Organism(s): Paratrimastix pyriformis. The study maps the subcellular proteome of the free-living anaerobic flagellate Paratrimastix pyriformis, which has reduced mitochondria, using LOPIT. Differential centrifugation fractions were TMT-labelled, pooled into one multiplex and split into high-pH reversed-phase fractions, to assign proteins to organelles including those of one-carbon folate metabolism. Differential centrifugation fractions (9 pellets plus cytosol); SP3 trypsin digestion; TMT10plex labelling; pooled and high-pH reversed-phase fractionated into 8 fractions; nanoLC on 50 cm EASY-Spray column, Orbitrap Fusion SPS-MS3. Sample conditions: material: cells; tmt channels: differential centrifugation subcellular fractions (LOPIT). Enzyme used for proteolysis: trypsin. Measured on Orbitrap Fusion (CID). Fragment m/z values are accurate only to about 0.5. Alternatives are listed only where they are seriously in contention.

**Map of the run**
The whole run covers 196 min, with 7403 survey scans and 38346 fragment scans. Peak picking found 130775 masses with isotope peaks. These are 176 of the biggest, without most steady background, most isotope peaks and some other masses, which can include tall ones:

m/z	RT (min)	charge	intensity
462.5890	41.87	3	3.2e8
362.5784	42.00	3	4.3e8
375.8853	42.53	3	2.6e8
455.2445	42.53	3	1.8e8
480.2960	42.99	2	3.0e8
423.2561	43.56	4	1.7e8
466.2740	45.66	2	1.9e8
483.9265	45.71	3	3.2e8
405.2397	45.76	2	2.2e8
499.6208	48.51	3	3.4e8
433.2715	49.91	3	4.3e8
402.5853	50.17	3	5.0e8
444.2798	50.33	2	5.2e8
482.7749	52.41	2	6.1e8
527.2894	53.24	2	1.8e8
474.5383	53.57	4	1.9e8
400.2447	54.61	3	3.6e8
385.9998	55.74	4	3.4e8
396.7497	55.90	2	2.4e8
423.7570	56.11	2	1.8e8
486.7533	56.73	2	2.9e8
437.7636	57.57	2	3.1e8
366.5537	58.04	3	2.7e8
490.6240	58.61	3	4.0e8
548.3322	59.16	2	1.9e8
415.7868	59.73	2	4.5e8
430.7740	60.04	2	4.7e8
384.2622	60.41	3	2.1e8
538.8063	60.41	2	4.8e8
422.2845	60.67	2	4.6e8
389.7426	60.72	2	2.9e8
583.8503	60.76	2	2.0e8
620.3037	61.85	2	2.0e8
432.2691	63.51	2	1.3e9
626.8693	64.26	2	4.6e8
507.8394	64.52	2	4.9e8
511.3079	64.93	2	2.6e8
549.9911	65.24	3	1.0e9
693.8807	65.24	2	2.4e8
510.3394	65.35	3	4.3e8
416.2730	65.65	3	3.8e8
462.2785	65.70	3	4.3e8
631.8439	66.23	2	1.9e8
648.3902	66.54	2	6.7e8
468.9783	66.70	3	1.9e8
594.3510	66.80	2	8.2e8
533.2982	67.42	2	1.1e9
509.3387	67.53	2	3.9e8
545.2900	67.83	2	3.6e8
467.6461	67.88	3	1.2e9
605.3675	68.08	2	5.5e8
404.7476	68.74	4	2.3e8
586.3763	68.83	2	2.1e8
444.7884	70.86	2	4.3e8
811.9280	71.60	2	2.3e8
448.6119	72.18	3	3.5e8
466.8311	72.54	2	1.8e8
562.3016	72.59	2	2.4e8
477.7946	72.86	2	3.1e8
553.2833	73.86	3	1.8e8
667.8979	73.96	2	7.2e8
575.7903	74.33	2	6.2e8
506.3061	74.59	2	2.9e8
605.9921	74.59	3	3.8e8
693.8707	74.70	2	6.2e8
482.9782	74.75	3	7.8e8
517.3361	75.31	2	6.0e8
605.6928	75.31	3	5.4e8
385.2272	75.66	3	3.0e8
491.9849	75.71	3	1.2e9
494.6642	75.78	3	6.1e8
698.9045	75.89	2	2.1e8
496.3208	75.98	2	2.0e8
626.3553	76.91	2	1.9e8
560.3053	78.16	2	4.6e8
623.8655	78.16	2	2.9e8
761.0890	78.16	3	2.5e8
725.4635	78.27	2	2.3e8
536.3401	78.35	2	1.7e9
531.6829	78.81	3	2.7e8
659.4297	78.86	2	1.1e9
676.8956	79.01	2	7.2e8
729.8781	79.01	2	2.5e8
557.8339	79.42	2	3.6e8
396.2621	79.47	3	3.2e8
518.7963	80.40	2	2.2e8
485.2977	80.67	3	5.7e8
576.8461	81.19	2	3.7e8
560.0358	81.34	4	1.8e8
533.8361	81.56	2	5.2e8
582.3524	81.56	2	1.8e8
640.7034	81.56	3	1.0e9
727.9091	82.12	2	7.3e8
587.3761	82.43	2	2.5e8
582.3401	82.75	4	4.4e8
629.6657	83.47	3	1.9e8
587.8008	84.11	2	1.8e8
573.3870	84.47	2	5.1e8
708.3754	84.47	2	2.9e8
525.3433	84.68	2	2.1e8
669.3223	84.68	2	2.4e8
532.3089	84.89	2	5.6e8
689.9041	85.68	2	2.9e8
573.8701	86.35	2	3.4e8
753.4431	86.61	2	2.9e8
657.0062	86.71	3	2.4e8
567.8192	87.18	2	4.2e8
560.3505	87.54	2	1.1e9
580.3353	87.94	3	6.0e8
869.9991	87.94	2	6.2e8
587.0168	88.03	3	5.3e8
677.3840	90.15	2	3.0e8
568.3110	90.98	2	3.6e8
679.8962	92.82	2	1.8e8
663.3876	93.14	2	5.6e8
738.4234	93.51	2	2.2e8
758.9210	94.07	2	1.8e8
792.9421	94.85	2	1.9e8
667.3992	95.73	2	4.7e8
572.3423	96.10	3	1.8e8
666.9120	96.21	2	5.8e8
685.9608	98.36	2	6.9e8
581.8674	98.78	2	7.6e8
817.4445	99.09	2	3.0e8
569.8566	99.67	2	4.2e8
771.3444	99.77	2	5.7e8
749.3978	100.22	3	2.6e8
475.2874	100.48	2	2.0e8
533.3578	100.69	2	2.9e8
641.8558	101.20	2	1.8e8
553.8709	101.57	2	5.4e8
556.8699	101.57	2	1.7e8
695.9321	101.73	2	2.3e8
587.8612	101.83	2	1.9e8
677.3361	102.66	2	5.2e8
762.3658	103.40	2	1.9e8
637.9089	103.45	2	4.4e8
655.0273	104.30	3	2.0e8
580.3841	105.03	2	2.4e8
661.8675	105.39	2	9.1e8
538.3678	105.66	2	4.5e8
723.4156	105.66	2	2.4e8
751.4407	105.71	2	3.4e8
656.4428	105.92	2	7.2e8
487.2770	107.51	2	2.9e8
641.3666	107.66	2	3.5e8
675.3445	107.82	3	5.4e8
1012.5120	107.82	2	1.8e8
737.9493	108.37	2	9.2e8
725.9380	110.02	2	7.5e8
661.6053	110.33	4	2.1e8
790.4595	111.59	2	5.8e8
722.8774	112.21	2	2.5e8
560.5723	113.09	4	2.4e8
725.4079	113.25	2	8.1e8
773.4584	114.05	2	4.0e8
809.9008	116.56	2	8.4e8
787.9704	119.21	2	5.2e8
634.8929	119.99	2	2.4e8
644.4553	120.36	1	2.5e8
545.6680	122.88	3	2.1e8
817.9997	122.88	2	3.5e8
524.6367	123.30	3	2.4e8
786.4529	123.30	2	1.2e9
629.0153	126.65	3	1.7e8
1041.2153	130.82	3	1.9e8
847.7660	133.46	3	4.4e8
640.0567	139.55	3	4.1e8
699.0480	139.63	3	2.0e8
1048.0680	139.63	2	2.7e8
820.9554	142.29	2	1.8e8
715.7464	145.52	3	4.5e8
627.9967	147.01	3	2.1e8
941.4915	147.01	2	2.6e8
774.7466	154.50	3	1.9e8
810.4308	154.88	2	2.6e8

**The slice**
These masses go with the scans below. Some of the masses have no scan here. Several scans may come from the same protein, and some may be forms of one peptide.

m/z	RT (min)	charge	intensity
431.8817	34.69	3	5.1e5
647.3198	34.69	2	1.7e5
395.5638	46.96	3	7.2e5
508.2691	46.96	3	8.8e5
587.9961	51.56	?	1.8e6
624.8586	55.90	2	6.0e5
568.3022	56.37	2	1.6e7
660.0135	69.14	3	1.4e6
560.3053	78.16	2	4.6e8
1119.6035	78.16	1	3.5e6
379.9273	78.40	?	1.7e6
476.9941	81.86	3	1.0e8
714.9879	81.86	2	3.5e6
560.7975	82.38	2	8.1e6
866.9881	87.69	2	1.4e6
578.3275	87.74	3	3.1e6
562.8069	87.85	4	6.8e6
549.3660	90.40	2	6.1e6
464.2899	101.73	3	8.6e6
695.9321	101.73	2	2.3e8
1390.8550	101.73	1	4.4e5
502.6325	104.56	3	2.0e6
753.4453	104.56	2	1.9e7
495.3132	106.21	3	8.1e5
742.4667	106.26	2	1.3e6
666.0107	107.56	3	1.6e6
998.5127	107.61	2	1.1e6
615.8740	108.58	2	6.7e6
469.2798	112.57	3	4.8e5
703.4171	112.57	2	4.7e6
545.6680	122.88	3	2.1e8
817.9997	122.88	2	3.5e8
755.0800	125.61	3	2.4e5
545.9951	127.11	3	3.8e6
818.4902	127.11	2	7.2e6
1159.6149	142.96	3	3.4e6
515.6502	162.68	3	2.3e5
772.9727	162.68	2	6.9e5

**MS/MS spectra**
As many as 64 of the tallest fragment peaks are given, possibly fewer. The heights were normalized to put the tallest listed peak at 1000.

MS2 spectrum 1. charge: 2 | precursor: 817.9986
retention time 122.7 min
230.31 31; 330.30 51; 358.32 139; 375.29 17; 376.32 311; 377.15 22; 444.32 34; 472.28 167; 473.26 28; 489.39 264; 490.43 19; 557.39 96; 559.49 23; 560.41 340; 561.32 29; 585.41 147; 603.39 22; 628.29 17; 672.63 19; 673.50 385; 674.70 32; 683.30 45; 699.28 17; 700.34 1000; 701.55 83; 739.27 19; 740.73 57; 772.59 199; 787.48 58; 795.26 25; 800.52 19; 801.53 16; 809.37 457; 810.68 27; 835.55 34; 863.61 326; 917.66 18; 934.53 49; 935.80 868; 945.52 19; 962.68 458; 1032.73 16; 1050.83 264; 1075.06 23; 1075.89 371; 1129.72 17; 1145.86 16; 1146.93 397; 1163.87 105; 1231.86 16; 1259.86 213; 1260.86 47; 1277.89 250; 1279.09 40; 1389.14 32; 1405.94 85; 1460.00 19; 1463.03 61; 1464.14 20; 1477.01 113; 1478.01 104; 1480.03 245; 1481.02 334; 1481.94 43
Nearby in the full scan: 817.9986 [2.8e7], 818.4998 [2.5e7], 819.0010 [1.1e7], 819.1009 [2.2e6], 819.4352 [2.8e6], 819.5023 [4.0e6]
Potential peptides:
* [+229.1629]-QNLDYVLALK[+229.1629] (high)
From: 40S ribosomal protein S9-2 (PAPYR_5108, A0ABQ8UIJ8)
What each peak is: 700.34 = b4; 935.80 = y6; 962.68 = b6; 809.37 = parent-H2O++; 1146.93 = b8; 673.50 = y4; 1075.89 = b7; 560.41 = y3; 863.61 = b5; 376.32 = y1; 489.39 = y2; 1050.83 = y7; 1277.89 = y9; 1259.86 = b9; 772.59 = y5; 472.28 = b2; 585.41 = b3; 358.32 = b1; 1163.87 = y8; 557.39 = a3; 330.30 = a1; 934.53 = a6; 683.30 = b4-NH3; 835.55 = a5; 444.32 = a2; 561.32 = y3 iso1; 473.26 = b2 iso1; 377.15 = y1 iso1; 490.43 = y2 iso1; 1129.72 = b8-NH3; 1145.86 = y8-H2O; 1032.73 = y7-H2O

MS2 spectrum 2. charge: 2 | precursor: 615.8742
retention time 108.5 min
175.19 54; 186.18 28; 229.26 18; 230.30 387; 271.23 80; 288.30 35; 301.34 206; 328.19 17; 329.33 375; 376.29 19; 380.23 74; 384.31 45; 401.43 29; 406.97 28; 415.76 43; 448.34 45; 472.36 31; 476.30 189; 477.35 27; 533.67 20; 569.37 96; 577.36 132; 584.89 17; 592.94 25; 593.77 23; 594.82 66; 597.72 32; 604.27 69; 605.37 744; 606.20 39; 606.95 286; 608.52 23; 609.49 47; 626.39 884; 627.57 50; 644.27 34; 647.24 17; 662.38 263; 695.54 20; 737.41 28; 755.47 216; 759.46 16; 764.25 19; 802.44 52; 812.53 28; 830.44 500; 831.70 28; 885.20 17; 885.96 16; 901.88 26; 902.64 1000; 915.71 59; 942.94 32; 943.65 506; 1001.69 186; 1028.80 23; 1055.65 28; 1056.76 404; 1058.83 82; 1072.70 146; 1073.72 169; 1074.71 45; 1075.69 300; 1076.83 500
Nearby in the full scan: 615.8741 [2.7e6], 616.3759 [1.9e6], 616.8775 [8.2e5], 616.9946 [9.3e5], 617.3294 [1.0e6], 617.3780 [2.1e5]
Potential peptides:
* [+229.1629]-VFEGPALLR (high)
From: 40S ribosomal protein S9-2 (PAPYR_5108, A0ABQ8UIJ8)
What each peak is: 902.64 = y8; 626.39 = y6; 605.37 = b3; 943.65 = b7; 830.44 = b6; 1056.76 = b8; 329.33 = b1; 606.95 = parent-H2O++; 662.38 = b4; 755.47 = y7; 301.34 = a1; 476.30 = b2; 577.36 = a3; 569.37 = y5; 271.23 = y2-NH3; 175.19 = y1; 802.44 = a6; 627.57 = y6 iso1; 609.49 = y6-NH3; 384.31 = y3-NH3; 448.34 = a2; 606.20 = b3 iso1; 288.30 = y2; 472.36 = y4; 401.43 = y3; 737.41 = y7-H2O; 812.53 = b6-H2O; 477.35 = b2 iso1; 759.46 = b5

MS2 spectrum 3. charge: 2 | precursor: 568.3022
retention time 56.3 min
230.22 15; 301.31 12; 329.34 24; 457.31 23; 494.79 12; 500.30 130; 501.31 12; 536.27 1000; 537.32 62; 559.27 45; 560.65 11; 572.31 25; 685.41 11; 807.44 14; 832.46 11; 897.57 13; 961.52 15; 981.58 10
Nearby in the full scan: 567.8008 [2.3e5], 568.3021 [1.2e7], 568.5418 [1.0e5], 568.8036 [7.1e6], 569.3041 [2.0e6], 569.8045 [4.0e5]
Potential peptides:
* [+229.1629]-VQDLM[+15.9949]ER (fairly high)
From: 40S ribosomal protein S9-2 (PAPYR_5108, A0ABQ8UIJ8)
What each peak is: 559.27 = parent-H2O++; 572.31 = b3; 329.34 = b1; 457.31 = b2; 961.52 = b6; 832.46 = b5; 685.41 = b4

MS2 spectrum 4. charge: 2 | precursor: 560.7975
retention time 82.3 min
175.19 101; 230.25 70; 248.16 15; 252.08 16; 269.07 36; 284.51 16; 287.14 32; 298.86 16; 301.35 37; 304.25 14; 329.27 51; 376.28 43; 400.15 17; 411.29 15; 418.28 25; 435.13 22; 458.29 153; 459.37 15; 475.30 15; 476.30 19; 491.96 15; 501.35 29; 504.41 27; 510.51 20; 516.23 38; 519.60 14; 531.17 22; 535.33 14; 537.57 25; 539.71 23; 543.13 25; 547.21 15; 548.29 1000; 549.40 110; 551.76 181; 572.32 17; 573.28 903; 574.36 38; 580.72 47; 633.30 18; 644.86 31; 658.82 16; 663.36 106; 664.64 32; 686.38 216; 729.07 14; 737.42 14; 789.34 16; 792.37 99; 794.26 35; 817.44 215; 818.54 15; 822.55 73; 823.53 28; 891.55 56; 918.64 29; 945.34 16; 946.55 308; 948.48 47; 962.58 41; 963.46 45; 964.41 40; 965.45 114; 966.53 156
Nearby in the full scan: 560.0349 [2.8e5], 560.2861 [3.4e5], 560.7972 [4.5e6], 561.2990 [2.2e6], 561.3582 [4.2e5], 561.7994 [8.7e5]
Relative to scan 3, the neutral mass is about 15.01 Da lighter. Shared peaks include scan 3's b1. Moved by the same mass: scan 3's b5 to 817.44, b6 to 946.55.
Potential peptides:
* [+229.1629]-VQ[+0.9840]DLMER (high)
From: 40S ribosomal protein S9-2 (PAPYR_5108, A0ABQ8UIJ8)
What each peak is: 548.29 = y4; 573.28 = b3; 946.55 = b6; 686.38 = b4; 817.44 = b5; 551.76 = parent-H2O++; 458.29 = b2; 549.40 = y4 iso1; 663.36 = y5; 175.19 = y1; 792.37 = y6; 329.27 = b1; 574.36 = b3 iso1; 301.35 = a1; 287.14 = y2-NH3; 418.28 = y3-NH3; 435.13 = y3; 531.17 = y4-NH3; 459.37 = b2 iso1; 818.54 = b5 iso1

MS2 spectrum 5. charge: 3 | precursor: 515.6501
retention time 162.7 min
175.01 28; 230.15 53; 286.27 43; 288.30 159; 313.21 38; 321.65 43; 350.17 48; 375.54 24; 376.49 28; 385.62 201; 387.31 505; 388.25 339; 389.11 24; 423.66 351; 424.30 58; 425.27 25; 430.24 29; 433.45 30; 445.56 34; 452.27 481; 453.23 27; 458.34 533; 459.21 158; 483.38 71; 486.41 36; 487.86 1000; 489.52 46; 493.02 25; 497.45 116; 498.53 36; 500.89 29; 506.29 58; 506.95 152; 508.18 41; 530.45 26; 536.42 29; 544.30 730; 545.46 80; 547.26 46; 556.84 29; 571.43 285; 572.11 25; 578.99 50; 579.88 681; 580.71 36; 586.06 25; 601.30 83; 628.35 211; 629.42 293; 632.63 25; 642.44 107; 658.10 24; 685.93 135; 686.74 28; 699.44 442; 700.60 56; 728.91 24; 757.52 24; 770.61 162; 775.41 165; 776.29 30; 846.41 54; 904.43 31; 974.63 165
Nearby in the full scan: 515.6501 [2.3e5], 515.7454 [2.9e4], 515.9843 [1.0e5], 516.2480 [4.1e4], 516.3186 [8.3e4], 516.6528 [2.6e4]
Potential peptides:
* [+229.1629]-VGELFAGALAVLR (high)
From: Transmembrane protein (PAPYR_2724, A0ABQ8UNX6)
What each peak is: 487.86 = b8++; 544.30 = b9++; 579.88 = b10++; 458.34 = y4; 387.31 = y3; 452.27 = b7++; 699.44 = y7; 423.66 = b6++; 629.42 = b11++; 571.43 = y5; 628.35 = b4; 385.62 = y8++; 775.41 = b5; 974.63 = b8; 770.61 = y8; 288.30 = y2; 459.21 = y4 iso1; 685.93 = b12++; 642.44 = y6; 700.60 = y7 iso1; 350.17 = y7++; 286.27 = y5++; 321.65 = y6++; 776.29 = b5 iso1; 757.52 = b5-H2O

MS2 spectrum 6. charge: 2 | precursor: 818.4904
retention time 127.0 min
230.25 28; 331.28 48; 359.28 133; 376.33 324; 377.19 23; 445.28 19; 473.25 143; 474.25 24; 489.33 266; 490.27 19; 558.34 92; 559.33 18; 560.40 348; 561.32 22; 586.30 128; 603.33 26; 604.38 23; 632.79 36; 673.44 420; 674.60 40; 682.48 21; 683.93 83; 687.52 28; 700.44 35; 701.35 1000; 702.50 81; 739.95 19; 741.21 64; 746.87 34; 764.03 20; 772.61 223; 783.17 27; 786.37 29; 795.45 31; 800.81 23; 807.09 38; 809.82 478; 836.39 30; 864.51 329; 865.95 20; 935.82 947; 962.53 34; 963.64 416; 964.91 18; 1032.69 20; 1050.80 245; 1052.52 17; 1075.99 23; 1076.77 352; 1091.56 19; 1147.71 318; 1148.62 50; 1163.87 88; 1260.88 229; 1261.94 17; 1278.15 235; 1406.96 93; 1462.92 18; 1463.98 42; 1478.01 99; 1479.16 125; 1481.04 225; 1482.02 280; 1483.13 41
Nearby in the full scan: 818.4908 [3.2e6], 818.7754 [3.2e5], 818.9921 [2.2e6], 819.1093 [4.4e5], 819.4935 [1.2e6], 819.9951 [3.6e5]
Compared with scan 1, the neutral mass is about 0.98 Da heavier. Shared peaks include that scan's y1, y2, y3, y4, y5, y6, y7 and y8.
Potential peptides:
* [+229.1629]-Q[+0.9840]NLDYVLALK[+229.1629] (fairly high)
From: 40S ribosomal protein S9-2 (PAPYR_5108, A0ABQ8UIJ8)
What each peak is: 701.35 = b4; 935.82 = y6; 809.82 = parent-H2O++; 673.44 = y4; 963.64 = b6; 1076.77 = b7; 560.40 = y3; 864.51 = b5; 376.33 = y1; 1147.71 = b8; 489.33 = y2; 1050.80 = y7; 1260.88 = b9 or y9-NH3; 772.61 = y5; 473.25 = b2; 359.28 = b1; 586.30 = b3; 558.34 = a3; 1163.87 = y8; 702.50 = b4 iso1; 1148.62 = b8 iso1; 331.28 = a1; 674.60 = y4 iso1; 474.25 = b2 iso1; 377.19 = y1 iso1; 561.32 = y3 iso1; 1032.69 = y7-H2O; 490.27 = y2 iso1; 445.28 = a2

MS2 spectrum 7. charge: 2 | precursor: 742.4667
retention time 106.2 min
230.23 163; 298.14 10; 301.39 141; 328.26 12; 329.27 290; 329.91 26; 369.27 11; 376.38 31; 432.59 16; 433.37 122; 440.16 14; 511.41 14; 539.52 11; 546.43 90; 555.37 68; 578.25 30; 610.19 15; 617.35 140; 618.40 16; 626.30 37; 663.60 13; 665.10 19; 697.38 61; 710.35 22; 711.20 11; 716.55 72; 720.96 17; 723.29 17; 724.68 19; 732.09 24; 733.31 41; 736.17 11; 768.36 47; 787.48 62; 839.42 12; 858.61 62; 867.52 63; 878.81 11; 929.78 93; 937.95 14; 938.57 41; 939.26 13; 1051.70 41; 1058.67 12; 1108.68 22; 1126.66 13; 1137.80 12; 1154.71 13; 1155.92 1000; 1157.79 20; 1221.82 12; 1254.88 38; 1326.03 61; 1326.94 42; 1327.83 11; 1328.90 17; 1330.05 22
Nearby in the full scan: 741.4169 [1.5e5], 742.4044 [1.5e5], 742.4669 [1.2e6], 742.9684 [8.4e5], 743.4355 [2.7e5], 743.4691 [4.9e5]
Potential peptides:
* [+229.1629]-VPEAAAVALGK[+229.1629] (high)
From: Transmembrane protein (PAPYR_2724, A0ABQ8UNX6)
What each peak is: 1155.92 = y10; 329.27 = b1; 301.39 = a1; 617.35 = y4; 433.37 = y2; 929.78 = y8; 546.43 = y3; 716.55 = y5; 555.37 = b3; 867.52 = b7; 858.61 = y7; 787.48 = y6; 697.38 = b5; 768.36 = b6; 938.57 = b8; 1051.70 = b9; 626.30 = b4; 376.38 = y1; 578.25 = y10++; 1108.68 = b10; 618.40 = y4 iso1

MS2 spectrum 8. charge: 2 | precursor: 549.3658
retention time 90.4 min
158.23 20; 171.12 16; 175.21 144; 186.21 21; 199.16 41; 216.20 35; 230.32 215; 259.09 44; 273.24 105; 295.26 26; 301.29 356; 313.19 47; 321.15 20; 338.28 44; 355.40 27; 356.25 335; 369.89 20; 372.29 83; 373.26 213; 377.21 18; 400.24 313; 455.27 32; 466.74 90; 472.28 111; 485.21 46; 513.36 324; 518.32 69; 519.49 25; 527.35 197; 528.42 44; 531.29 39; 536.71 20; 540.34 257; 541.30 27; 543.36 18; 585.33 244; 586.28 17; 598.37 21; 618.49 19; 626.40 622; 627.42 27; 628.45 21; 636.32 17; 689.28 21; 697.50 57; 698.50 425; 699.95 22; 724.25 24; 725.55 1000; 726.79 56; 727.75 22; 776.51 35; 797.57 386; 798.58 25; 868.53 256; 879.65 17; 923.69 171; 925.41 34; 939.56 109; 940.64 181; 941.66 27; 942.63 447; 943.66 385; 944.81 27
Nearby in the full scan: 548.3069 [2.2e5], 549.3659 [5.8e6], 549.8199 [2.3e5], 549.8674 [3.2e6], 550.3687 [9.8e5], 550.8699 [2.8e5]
Potential peptides:
* [+229.1629]-AVILVPTR (fairly high)
From: RNA helicase (PAPYR_12712, A0ABQ8U823)
What each peak is: 725.55 = b5; 626.40 = b4; 698.50 = y6; 797.57 = y7; 301.29 = b1; 356.25 = y3-NH3; 513.36 = b3; 400.24 = b2; 540.34 = parent-H2O++; 585.33 = y5; 373.26 = y3; 923.69 = b7; 175.21 = y1; 472.28 = y4; 273.24 = a1; 372.29 = a2; 259.09 = y2-NH3; 455.27 = y4-NH3; 627.42 = b4 iso1; 798.58 = y7 iso1; 586.28 = y5 iso1

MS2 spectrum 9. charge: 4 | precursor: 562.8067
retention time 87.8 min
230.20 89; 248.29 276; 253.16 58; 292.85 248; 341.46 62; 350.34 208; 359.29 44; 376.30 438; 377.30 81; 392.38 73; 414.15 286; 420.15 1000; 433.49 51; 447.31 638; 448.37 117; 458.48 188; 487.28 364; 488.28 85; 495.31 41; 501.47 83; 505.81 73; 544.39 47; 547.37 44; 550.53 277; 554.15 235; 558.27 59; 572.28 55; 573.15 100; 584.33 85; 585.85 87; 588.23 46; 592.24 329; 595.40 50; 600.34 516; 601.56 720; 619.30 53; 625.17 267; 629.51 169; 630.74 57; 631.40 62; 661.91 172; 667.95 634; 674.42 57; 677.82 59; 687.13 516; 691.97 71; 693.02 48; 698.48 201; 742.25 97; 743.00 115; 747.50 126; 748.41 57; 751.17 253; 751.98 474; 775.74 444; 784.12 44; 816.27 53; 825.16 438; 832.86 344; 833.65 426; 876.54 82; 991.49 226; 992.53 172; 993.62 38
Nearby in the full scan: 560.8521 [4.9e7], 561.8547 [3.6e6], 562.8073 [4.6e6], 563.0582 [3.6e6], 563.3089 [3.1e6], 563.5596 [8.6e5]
Potential peptides: no reliable match

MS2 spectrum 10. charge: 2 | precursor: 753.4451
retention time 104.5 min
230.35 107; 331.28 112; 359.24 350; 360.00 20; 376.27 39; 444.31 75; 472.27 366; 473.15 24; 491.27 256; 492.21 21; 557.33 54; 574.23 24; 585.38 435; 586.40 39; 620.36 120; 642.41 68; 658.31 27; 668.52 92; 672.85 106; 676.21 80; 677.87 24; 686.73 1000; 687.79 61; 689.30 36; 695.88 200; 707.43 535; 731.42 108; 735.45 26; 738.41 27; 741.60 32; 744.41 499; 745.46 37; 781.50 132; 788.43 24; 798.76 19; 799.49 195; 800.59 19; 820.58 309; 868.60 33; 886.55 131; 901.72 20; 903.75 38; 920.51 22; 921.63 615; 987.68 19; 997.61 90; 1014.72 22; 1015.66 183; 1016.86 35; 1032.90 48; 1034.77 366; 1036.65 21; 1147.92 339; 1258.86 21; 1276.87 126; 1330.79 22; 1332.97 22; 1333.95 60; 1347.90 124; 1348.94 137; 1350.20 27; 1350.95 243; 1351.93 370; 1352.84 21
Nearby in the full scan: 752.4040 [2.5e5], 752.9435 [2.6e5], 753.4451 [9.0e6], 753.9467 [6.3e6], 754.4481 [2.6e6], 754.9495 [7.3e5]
Potential peptides:
* [+229.1629]-ELLTLSEK[+229.1629]D (high)
From: 40S ribosomal protein S9-2 (PAPYR_5108, A0ABQ8UIJ8)
What each peak is: 686.73 = b4 or b8++; 921.63 = y6; 707.43 = y4; 744.41 = parent-H2O++; 585.38 = b3; 472.27 = b2; 1034.77 = y7; 359.24 = b1; 1147.92 = y8; 820.58 = y5; 491.27 = y2; 799.49 = b5; 1015.66 = b7; 781.50 = b5-H2O; 886.55 = b6; 620.36 = y3; 331.28 = a1; 668.52 = b4-H2O; 997.61 = b7-H2O; 444.31 = a2; 557.33 = a3; 586.40 = b3 iso1; 689.30 = y4-H2O; 1016.86 = b7 iso1; 868.60 = b6-H2O; 473.15 = b2 iso1; 492.21 = y2 iso1; 800.59 = b5 iso1

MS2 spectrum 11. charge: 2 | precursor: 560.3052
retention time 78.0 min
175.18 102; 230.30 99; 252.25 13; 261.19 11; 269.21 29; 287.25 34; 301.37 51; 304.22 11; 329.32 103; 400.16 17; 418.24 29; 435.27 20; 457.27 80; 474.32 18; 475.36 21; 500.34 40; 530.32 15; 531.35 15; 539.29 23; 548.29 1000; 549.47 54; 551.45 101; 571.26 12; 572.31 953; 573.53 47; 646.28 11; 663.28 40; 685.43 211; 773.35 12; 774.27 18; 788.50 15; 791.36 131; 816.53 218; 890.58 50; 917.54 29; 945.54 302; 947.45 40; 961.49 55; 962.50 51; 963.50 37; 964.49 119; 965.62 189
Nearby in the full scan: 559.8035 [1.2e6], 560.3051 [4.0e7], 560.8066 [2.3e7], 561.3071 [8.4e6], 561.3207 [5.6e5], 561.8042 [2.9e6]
Relative to scan 4, the neutral mass is about 0.98 Da lighter. Shared peaks include that scan's b1, y1, y3, y4 and y5.
Potential peptides:
* [+229.1629]-VQDLMER (high)
From: 40S ribosomal protein S9-2 (PAPYR_5108, A0ABQ8UIJ8)
What each peak is: 548.29 = y4; 572.31 = b3; 945.54 = b6; 816.53 = b5; 685.43 = b4; 791.36 = y6; 329.32 = b1; 175.18 = y1; 551.45 = parent-H2O++; 457.27 = b2; 549.47 = y4 iso1; 301.37 = a1; 663.28 = y5; 287.25 = y2-NH3; 917.54 = a6; 418.24 = y3-NH3; 435.27 = y3; 530.32 = y4-H2O; 773.35 = y6-H2O; 304.22 = y2

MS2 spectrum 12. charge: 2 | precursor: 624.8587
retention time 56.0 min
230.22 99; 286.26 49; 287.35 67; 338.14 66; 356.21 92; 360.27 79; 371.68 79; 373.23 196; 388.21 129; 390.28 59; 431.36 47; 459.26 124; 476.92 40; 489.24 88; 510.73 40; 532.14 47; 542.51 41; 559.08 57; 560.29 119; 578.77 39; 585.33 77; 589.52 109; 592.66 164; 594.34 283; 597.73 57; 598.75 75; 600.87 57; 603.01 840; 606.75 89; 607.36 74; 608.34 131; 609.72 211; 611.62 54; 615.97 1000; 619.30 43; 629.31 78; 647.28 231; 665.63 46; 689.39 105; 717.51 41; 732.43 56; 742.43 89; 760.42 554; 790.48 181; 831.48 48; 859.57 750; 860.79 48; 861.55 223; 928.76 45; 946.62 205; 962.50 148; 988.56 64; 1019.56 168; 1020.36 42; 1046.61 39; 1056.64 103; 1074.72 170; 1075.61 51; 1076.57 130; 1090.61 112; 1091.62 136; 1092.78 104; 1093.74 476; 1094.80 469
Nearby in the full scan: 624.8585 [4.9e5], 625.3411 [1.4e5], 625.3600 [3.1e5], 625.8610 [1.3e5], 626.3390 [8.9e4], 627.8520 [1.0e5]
Potential peptides:
* [+229.1629]-GTATSLVSQR (high)
From: RNA helicase (PAPYR_12712, A0ABQ8U823)
What each peak is: 615.97 = parent-H2O++; 859.57 = b7; 760.42 = b6; 647.28 = b5; 861.55 = y8; 946.62 = b8; 373.23 = y3-NH3; 790.48 = y7; 1074.72 = b9; 962.50 = y9; 388.21 = b2; 459.26 = b3; 560.29 = b4; 689.39 = y6; 1056.64 = b9-H2O; 742.43 = b6-H2O; 489.24 = y4; 360.27 = a2; 629.31 = b5-H2O; 585.33 = y5-NH3; 287.35 = b1; 390.28 = y3; 732.43 = a6; 1075.61 = b9 iso1; 286.26 = y2-NH3; 831.48 = a7; 619.30 = a5; 1046.61 = a9

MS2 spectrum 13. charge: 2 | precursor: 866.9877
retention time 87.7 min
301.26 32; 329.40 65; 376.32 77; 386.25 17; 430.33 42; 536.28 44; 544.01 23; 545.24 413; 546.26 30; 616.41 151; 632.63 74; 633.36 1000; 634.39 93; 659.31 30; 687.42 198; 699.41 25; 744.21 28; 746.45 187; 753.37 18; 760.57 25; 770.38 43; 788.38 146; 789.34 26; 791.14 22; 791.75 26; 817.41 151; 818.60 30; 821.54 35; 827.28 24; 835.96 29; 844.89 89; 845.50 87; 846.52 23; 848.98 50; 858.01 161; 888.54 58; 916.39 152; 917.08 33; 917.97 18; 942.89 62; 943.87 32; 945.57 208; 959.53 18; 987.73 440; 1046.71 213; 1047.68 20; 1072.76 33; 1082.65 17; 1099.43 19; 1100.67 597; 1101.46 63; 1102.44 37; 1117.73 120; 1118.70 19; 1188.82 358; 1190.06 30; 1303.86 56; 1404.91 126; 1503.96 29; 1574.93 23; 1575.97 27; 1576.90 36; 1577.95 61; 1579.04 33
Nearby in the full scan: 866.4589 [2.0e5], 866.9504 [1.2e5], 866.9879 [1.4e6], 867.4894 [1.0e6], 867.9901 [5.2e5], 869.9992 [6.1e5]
Potential peptides:
* [+229.1629]-VTDAATGAALPC[+57.0215]K[+229.1629] (high)
From: von Willebrand factor type A domain (PAPYR_1358, A0ABQ8USR7)
What each peak is: 633.36 = y3; 1100.67 = b10; 987.73 = b9; 545.24 = b3; 1188.82 = y10; 1046.71 = y8; 945.57 = y7; 687.42 = b5; 746.45 = y4; 858.01 = parent-H2O++; 916.39 = b8; 616.41 = b4; 817.41 = y5; 788.38 = b6; 1404.91 = y12; 1117.73 = y9; 634.39 = y3 iso1; 845.50 = b7; 376.32 = y1; 329.40 = b1; 1303.86 = y11; 536.28 = y2; 770.38 = b6-H2O; 430.33 = b2; 1072.76 = a10; 301.26 = a1; 546.26 = b3 iso1; 659.31 = a5; 818.60 = y5 iso1; 789.34 = b6 iso1; 760.57 = a6; 846.52 = b7 iso1; 1047.68 = y8 iso1; 1118.70 = y9 iso1; 1082.65 = b10-H2O

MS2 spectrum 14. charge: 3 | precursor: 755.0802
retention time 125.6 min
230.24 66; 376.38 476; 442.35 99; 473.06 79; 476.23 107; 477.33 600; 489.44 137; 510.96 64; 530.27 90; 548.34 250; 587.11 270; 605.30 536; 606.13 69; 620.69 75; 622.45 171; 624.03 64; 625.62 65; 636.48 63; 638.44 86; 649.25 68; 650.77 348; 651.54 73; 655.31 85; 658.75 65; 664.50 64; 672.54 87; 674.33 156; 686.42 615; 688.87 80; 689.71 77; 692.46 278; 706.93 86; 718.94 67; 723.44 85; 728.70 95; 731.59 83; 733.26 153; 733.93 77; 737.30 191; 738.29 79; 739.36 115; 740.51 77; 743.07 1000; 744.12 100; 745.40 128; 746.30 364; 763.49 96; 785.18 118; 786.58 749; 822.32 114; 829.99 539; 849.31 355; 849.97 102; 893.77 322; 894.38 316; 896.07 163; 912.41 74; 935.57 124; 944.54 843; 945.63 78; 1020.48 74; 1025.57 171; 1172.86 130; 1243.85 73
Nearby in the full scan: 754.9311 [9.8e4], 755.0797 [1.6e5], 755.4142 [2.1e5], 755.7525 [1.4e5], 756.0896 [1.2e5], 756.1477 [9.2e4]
Potential peptides:
* [+229.1629]-IVPEEDIFAGAEASGATK[+229.1629] (high)
From: RNA helicase (PAPYR_12712, A0ABQ8U823)
What each peak is: 944.54 = b17++; 786.58 = b13++; 686.42 = b11++; 477.33 = y2; 829.99 = b14++; 605.30 = y4; 376.38 = y1; 650.77 = b10++; 893.77 = b16++; 692.46 = y5; 548.34 = y3; 1025.57 = b7; 622.45 = b9++; 674.33 = y5-H2O; 745.40 = y6-H2O; 935.57 = b17-H2O++; 442.35 = b2; 763.49 = y6; 530.27 = y3-H2O; 733.93 = y13++; 1020.48 = y9; 912.41 = b6; 1243.85 = b9; 606.13 = y4 iso1; 510.96 = y9++

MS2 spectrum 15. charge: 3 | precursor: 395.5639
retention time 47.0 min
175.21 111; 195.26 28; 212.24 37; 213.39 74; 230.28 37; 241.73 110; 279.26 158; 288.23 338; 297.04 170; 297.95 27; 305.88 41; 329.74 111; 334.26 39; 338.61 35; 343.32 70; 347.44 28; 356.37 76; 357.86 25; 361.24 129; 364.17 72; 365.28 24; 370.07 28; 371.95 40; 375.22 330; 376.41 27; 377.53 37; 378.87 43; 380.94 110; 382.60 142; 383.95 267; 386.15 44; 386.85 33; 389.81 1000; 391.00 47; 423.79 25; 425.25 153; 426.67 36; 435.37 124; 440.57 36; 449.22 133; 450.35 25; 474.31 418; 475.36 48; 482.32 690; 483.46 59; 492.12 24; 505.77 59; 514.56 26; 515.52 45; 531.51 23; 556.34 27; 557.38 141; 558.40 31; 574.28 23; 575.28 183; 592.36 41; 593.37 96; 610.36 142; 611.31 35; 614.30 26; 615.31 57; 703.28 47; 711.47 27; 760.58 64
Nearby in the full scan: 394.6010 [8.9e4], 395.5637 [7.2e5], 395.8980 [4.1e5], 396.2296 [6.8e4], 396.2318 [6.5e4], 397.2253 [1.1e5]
Potential peptides:
* [+229.1629]-MITQGHIR (high)
From: 40S ribosomal protein S9-2 (PAPYR_5108, A0ABQ8UIJ8)
What each peak is: 389.81 = parent-H2O+++; 482.32 = y4; 474.31 = b2; 288.23 = y2; 575.28 = b3; 425.25 = y3; 610.36 = y5; 557.38 = b3-H2O; 449.22 = b6++; 361.24 = b1; 175.21 = y1; 380.94 = b5++; 241.73 = y4++; 593.37 = y5-NH3; 505.77 = b7++; 483.46 = y4 iso1; 475.36 = b2 iso1; 611.31 = y5 iso1; 558.40 = b3-H2O iso1; 711.47 = y6

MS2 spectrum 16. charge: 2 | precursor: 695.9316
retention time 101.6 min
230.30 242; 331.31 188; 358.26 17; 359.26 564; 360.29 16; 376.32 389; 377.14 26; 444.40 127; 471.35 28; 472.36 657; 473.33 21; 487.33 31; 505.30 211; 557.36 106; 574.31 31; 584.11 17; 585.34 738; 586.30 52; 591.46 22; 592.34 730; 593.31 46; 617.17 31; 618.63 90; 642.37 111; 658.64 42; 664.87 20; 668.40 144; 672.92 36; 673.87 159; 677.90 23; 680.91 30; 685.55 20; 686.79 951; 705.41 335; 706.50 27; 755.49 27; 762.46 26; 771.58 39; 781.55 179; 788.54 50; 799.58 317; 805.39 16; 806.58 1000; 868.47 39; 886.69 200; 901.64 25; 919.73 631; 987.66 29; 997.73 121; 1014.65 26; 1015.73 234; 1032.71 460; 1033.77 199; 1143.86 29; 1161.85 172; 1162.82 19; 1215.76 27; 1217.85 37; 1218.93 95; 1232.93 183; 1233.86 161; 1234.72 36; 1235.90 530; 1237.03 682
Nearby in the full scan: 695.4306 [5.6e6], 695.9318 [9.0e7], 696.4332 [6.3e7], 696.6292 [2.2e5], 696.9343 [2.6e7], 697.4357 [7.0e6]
Against scan 10, this peptide measures about 115.03 Da lighter. Recurring here: that scan's b1, b2, b3, b5, b6 and b7. Shifted by that mass: that scan's y2 to 376.32 (y1 here), y3 to 505.30 (y2 here), y4 to 592.34 (y3 here), y5 to 705.41 (y4 here), y6 to 806.58 (y5 here).
Potential peptides:
* [+229.1629]-ELLTLSEK[+229.1629] (high)
From: 40S ribosomal protein S9-2 (PAPYR_5108, A0ABQ8UIJ8)
What each peak is: 806.58 = y5; 686.79 = parent-H2O++; 585.34 = b3; 592.34 = y3; 472.36 = b2; 919.73 = y6; 359.26 = b1; 1032.71 = y7; 376.32 = y1; 705.41 = y4; 799.58 = b5; 1015.73 = b7; 505.30 = y2; 886.69 = b6; 1033.77 = y7 iso1; 331.31 = a1; 781.55 = b5-H2O; 668.40 = b4-H2O; 444.40 = a2; 997.73 = b7-H2O; 557.36 = a3; 586.30 = b3 iso1; 788.54 = y5-H2O; 593.31 = y3 iso1; 771.58 = a5; 868.47 = b6-H2O; 487.33 = y2-H2O; 574.31 = y3-H2O; 987.66 = a7; 706.50 = y4 iso1; 1014.65 = y7-H2O; 377.14 = y1 iso1; 901.64 = y6-H2O; 473.33 = b2 iso1; 358.26 = y1-H2O; 360.29 = b1 iso1

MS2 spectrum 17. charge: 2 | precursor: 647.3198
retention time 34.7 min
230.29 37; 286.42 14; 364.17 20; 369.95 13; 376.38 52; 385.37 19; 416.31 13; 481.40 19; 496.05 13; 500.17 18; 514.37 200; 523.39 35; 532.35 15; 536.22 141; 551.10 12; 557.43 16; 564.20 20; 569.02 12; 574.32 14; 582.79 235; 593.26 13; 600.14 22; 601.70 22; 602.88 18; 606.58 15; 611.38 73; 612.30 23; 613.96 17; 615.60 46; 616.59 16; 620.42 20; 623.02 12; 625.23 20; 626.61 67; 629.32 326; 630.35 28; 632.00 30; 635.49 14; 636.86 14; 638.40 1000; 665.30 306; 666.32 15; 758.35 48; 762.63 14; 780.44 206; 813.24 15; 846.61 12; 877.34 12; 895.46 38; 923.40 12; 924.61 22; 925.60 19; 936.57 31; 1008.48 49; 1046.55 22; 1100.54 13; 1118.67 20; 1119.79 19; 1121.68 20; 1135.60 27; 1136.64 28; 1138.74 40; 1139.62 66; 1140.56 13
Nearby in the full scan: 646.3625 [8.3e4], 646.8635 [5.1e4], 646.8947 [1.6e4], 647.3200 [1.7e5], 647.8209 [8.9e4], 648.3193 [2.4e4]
Potential peptides:
* ERLDDEC[+57.0215]K[+229.1629] (high)
From: 40S ribosomal protein S9-2 (PAPYR_5108, A0ABQ8UIJ8)
What each peak is: 638.40 = parent-H2O++; 629.32 = b5; 665.30 = y3; 582.79 = y7++; 780.44 = y4; 514.37 = b4; 536.22 = y2; 611.38 = b5-H2O; 376.38 = y1; 1008.48 = y6; 758.35 = b6; 895.46 = y5; 630.35 = b5 iso1; 666.32 = y3 iso1

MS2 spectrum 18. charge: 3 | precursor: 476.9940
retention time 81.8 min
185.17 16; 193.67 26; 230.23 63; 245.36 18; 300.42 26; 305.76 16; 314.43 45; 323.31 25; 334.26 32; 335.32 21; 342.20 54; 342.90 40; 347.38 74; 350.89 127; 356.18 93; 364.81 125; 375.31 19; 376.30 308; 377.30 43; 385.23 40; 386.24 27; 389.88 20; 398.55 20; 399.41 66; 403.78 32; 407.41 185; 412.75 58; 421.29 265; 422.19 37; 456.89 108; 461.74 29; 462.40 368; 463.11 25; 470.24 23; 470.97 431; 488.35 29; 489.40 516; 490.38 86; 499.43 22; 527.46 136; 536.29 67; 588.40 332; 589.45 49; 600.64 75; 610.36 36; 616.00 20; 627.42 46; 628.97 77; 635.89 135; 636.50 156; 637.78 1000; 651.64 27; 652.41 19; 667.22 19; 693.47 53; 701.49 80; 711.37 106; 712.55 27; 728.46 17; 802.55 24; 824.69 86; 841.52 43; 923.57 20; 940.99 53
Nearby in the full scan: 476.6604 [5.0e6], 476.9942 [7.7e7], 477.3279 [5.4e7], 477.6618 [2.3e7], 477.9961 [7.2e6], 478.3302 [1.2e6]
Potential peptides:
* [+229.1629]-RLQTLVLK[+229.1629] (high)
From: 40S ribosomal protein S9-2 (PAPYR_5108, A0ABQ8UIJ8)
What each peak is: 489.40 = y2; 588.40 = y3; 376.30 = y1; 421.29 = b5++; 527.46 = b7++; 364.81 = b4++; 456.89 = y6-H2O++; 711.37 = b4-NH3; 356.18 = b4-NH3++ or b4-H2O++; 490.38 = y2 iso1; 701.49 = y4; 589.45 = y3 iso1; 627.42 = b3; 377.30 = y1 iso1; 841.52 = b5; 610.36 = b3-NH3; 712.55 = b4-NH3 iso1; 802.55 = y5; 499.43 = b2; 728.46 = b4

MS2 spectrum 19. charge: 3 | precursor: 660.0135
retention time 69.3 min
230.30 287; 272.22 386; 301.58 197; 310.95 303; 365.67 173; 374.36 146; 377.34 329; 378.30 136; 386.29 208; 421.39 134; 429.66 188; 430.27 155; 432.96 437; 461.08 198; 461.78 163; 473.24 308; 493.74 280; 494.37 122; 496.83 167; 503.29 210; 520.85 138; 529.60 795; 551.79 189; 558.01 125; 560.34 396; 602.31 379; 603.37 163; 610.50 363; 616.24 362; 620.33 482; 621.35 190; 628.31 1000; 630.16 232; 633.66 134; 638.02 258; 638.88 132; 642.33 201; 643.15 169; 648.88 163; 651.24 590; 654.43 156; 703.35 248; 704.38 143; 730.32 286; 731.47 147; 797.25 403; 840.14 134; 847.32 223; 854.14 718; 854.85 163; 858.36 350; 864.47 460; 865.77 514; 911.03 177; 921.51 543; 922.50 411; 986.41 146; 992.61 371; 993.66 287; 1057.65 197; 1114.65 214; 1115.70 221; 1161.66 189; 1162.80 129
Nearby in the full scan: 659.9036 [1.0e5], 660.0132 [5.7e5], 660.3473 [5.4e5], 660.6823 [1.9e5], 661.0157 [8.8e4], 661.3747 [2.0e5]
Potential peptides:
* [+229.1629]-FPQQQQAGPFPHNPR (high)
From: Btz domain-containing protein (PAPYR_9096, A0ABQ8UET2)
What each peak is: 529.60 = b7++; 854.14 = b13++; 921.51 = y8; 620.33 = y5; 864.47 = y7; 432.96 = y7++; 922.50 = y8 iso1; 797.25 = b12++; 272.22 = y2; 602.31 = b3 or y5-H2O; 992.61 = y9; 858.36 = b5; 377.34 = b1; 310.95 = y5++; 993.66 = y9 iso1; 730.32 = b4; 1114.65 = b8; 386.29 = y3; 1057.65 = b7; 621.35 = y5 iso1; 496.83 = y9++; 654.43 = parent-H2O+++; 731.47 = b4 iso1; 374.36 = y10+++; 986.41 = b6; 558.01 = b8++

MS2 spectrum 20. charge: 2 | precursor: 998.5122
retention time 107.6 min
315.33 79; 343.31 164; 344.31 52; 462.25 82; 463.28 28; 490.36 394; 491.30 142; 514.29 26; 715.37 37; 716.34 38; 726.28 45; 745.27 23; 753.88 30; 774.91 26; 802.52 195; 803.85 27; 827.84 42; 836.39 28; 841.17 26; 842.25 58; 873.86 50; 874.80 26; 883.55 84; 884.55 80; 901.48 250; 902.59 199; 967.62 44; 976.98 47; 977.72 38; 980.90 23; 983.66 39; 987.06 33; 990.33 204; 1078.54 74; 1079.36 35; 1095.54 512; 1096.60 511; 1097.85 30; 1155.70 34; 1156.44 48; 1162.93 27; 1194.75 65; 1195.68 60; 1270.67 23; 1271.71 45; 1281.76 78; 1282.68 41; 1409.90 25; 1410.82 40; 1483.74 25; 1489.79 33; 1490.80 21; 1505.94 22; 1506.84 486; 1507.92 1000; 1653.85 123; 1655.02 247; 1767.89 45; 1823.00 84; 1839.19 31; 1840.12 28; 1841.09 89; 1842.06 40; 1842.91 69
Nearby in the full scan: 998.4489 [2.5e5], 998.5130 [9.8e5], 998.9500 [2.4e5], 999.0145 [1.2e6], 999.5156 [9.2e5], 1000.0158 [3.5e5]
Potential peptides:
* [+229.1629]-LFPQSVPYSQENMAR (high)
From: von Willebrand factor type A domain (PAPYR_1358, A0ABQ8USR7)
What each peak is: 1095.54 = y9; 1506.84 = y13; 490.36 = b2; 901.48 = b6; 990.33 = parent-NH3++; 802.52 = b5; 343.31 = b1; 491.30 = y4; 1653.85 = y14; 883.55 = b6-H2O; 462.25 = a2; 315.33 = a1; 1281.76 = y11; 1078.54 = y9-NH3; 1194.75 = y10; 1195.68 = y10 iso1; 1282.68 = y11 iso1; 715.37 = b4; 1079.36 = y9-NH3 iso1; 1489.79 = y13-NH3; 753.88 = y13++; 1505.94 = b11; 1490.80 = y13-NH3 iso1

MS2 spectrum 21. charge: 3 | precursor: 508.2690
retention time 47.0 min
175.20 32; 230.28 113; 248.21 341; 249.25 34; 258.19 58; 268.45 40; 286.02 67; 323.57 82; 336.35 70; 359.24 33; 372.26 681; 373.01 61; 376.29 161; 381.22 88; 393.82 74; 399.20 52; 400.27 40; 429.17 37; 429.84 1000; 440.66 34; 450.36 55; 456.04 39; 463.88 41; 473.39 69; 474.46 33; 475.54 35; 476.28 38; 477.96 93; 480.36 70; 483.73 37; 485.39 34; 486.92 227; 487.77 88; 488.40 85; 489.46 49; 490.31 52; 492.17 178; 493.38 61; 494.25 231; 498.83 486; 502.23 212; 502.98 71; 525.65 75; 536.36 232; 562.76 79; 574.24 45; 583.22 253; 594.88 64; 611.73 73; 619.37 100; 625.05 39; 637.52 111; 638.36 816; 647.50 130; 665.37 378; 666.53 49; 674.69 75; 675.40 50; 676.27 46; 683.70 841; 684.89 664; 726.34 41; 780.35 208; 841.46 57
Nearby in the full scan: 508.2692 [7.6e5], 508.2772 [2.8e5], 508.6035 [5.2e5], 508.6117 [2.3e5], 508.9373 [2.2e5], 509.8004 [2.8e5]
Against scan 17, the neutral mass is about 229.16 Da heavier. The peaks in common include that scan's y1, y2, y3, y4 and y7++.
Potential peptides:
* [+229.1629]-ERLDDEC[+57.0215]K[+229.1629] (high)
From: 40S ribosomal protein S9-2 (PAPYR_5108, A0ABQ8UIJ8)
What each peak is: 429.84 = b5++; 372.26 = b4++; 665.37 = y3; 583.22 = y7++; 536.36 = y2; 494.25 = b6++; 502.23 = parent-H2O+++; 780.35 = y4; 376.29 = y1; 647.50 = y3-H2O; 666.53 = y3 iso1

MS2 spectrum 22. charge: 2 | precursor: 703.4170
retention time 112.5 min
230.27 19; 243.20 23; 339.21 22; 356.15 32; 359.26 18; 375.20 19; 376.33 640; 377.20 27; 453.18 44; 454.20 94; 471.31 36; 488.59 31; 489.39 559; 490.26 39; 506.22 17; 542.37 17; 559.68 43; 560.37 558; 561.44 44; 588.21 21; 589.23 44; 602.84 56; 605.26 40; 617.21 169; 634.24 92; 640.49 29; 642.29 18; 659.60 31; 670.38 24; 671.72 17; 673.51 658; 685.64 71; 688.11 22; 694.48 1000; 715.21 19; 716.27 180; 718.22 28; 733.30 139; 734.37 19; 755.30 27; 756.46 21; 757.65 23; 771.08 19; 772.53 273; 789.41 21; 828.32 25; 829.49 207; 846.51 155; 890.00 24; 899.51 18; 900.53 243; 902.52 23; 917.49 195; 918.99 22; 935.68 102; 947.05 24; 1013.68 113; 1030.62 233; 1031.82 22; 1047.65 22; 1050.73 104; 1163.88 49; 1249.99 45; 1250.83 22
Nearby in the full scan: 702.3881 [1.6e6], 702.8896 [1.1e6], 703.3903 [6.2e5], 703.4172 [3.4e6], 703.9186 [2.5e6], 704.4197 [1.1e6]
Relative to scan 1, this peptide measures about 229.16 Da lighter. Shared peaks include scan 1's y1, y2, y3, y4, y5, y6, y7 and y8. Shifted by that mass: that scan's b2 to 243.20, b3 to 356.15, b5 to 634.24, b6 to 733.30, b7 to 846.51.
Potential peptides:
* QNLDYVLALK[+229.1629] (high)
From: 40S ribosomal protein S9-2 (PAPYR_5108, A0ABQ8UIJ8)
What each peak is: 694.48 = parent-H2O++; 673.51 = y4; 376.33 = y1; 489.39 = y2; 560.37 = y3; 772.53 = y5; 900.53 = b8-NH3; 1030.62 = b9; 829.49 = b7-NH3; 917.49 = b8; 716.27 = b6-NH3; 617.21 = b5-NH3; 846.51 = b7; 733.30 = b6; 1013.68 = b9-NH3; 1050.73 = y7; 935.68 = y6; 454.20 = b4-NH3; 634.24 = b5; 1163.88 = y8; 453.18 = b4-H2O; 561.44 = y3 iso1; 490.26 = y2 iso1; 356.15 = b3; 377.20 = y1 iso1; 243.20 = b2; 339.21 = b3-NH3; 1031.82 = b9 iso1; 734.37 = b6 iso1; 899.51 = b8-H2O; 359.26 = y1-NH3; 542.37 = y3-H2O

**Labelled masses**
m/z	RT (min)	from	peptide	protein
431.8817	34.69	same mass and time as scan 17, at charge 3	ERLDDEC[+57.0215]K[+229.1629]	40S ribosomal protein S9-2 (A0ABQ8UIJ8)
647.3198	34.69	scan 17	ERLDDEC[+57.0215]K[+229.1629]	40S ribosomal protein S9-2 (A0ABQ8UIJ8)
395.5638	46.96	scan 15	[+229.1629]-MITQGHIR	40S ribosomal protein S9-2 (A0ABQ8UIJ8)
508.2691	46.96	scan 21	[+229.1629]-ERLDDEC[+57.0215]K[+229.1629]	40S ribosomal protein S9-2 (A0ABQ8UIJ8)
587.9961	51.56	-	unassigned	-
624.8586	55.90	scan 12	[+229.1629]-GTATSLVSQR	RNA helicase (A0ABQ8U823)
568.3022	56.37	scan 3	[+229.1629]-VQDLM[+15.9949]ER	40S ribosomal protein S9-2 (A0ABQ8UIJ8)
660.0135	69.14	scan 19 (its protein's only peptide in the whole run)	[+229.1629]-FPQQQQAGPFPHNPR	Btz domain-containing protein (A0ABQ8UET2) (rests on one peptide)
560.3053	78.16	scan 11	[+229.1629]-VQDLMER	40S ribosomal protein S9-2 (A0ABQ8UIJ8)
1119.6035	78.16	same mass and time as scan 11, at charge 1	[+229.1629]-VQDLMER	40S ribosomal protein S9-2 (A0ABQ8UIJ8)
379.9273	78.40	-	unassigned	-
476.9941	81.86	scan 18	[+229.1629]-RLQTLVLK[+229.1629]	40S ribosomal protein S9-2 (A0ABQ8UIJ8)
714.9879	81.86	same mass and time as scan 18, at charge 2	[+229.1629]-RLQTLVLK[+229.1629]	40S ribosomal protein S9-2 (A0ABQ8UIJ8)
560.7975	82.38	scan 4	[+229.1629]-VQ[+0.9840]DLMER	40S ribosomal protein S9-2 (A0ABQ8UIJ8)
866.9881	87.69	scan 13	[+229.1629]-VTDAATGAALPC[+57.0215]K[+229.1629]	von Willebrand factor type A domain (A0ABQ8USR7)
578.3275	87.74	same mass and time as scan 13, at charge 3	[+229.1629]-VTDAATGAALPC[+57.0215]K[+229.1629]	von Willebrand factor type A domain (A0ABQ8USR7)
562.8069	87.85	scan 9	unassigned	-
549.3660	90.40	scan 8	[+229.1629]-AVILVPTR	RNA helicase (A0ABQ8U823)
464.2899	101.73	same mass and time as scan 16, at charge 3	[+229.1629]-ELLTLSEK[+229.1629]	40S ribosomal protein S9-2 (A0ABQ8UIJ8)
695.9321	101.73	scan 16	[+229.1629]-ELLTLSEK[+229.1629]	40S ribosomal protein S9-2 (A0ABQ8UIJ8)
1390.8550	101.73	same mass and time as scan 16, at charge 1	[+229.1629]-ELLTLSEK[+229.1629]	40S ribosomal protein S9-2 (A0ABQ8UIJ8)
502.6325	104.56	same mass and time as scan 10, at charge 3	[+229.1629]-ELLTLSEK[+229.1629]D	40S ribosomal protein S9-2 (A0ABQ8UIJ8)
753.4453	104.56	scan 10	[+229.1629]-ELLTLSEK[+229.1629]D	40S ribosomal protein S9-2 (A0ABQ8UIJ8)
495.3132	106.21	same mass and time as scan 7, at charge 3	[+229.1629]-VPEAAAVALGK[+229.1629]	Transmembrane protein (A0ABQ8UNX6)
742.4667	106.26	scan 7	[+229.1629]-VPEAAAVALGK[+229.1629]	Transmembrane protein (A0ABQ8UNX6)
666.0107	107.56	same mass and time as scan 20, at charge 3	[+229.1629]-LFPQSVPYSQENMAR	von Willebrand factor type A domain (A0ABQ8USR7)
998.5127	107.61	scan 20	[+229.1629]-LFPQSVPYSQENMAR	von Willebrand factor type A domain (A0ABQ8USR7)
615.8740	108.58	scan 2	[+229.1629]-VFEGPALLR	40S ribosomal protein S9-2 (A0ABQ8UIJ8)
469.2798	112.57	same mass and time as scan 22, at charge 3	QNLDYVLALK[+229.1629]	40S ribosomal protein S9-2 (A0ABQ8UIJ8)
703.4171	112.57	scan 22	QNLDYVLALK[+229.1629]	40S ribosomal protein S9-2 (A0ABQ8UIJ8)
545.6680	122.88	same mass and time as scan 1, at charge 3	[+229.1629]-QNLDYVLALK[+229.1629]	40S ribosomal protein S9-2 (A0ABQ8UIJ8)
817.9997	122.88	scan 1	[+229.1629]-QNLDYVLALK[+229.1629]	40S ribosomal protein S9-2 (A0ABQ8UIJ8)
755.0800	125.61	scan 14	[+229.1629]-IVPEEDIFAGAEASGATK[+229.1629]	RNA helicase (A0ABQ8U823)
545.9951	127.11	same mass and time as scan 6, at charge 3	[+229.1629]-Q[+0.9840]NLDYVLALK[+229.1629]	40S ribosomal protein S9-2 (A0ABQ8UIJ8)
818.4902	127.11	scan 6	[+229.1629]-Q[+0.9840]NLDYVLALK[+229.1629]	40S ribosomal protein S9-2 (A0ABQ8UIJ8)
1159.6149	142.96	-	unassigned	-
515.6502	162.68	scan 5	[+229.1629]-VGELFAGALAVLR	Transmembrane protein (A0ABQ8UNX6)
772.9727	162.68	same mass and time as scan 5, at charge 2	[+229.1629]-VGELFAGALAVLR	Transmembrane protein (A0ABQ8UNX6)

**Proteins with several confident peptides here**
- Scans 1, 2, 3, 4, 6, 10, 11, 15, 16, 17, 18, 21 and 22: 8 peptides of 40S ribosomal protein S9-2 (PAPYR_5108, A0ABQ8UIJ8). These scans cover residues 19-26, 55-63, 67-75, 88-112 and 125-132 of its 193 residues.
- Scans 5 and 7: 2 peptides of Transmembrane protein (PAPYR_2724, A0ABQ8UNX6). These scans cover residues 284-294 and 319-331 of its 476 residues.
- Scans 8, 12 and 14: 3 peptides of RNA helicase (PAPYR_12712, A0ABQ8U823). These scans cover residues 44-61, 179-186 and 314-323 of its 730 residues.
- Scans 13 and 20: 2 peptides of von Willebrand factor type A domain (PAPYR_1358, A0ABQ8USR7). These scans cover residues 383-397 and 522-534 of its 952 residues.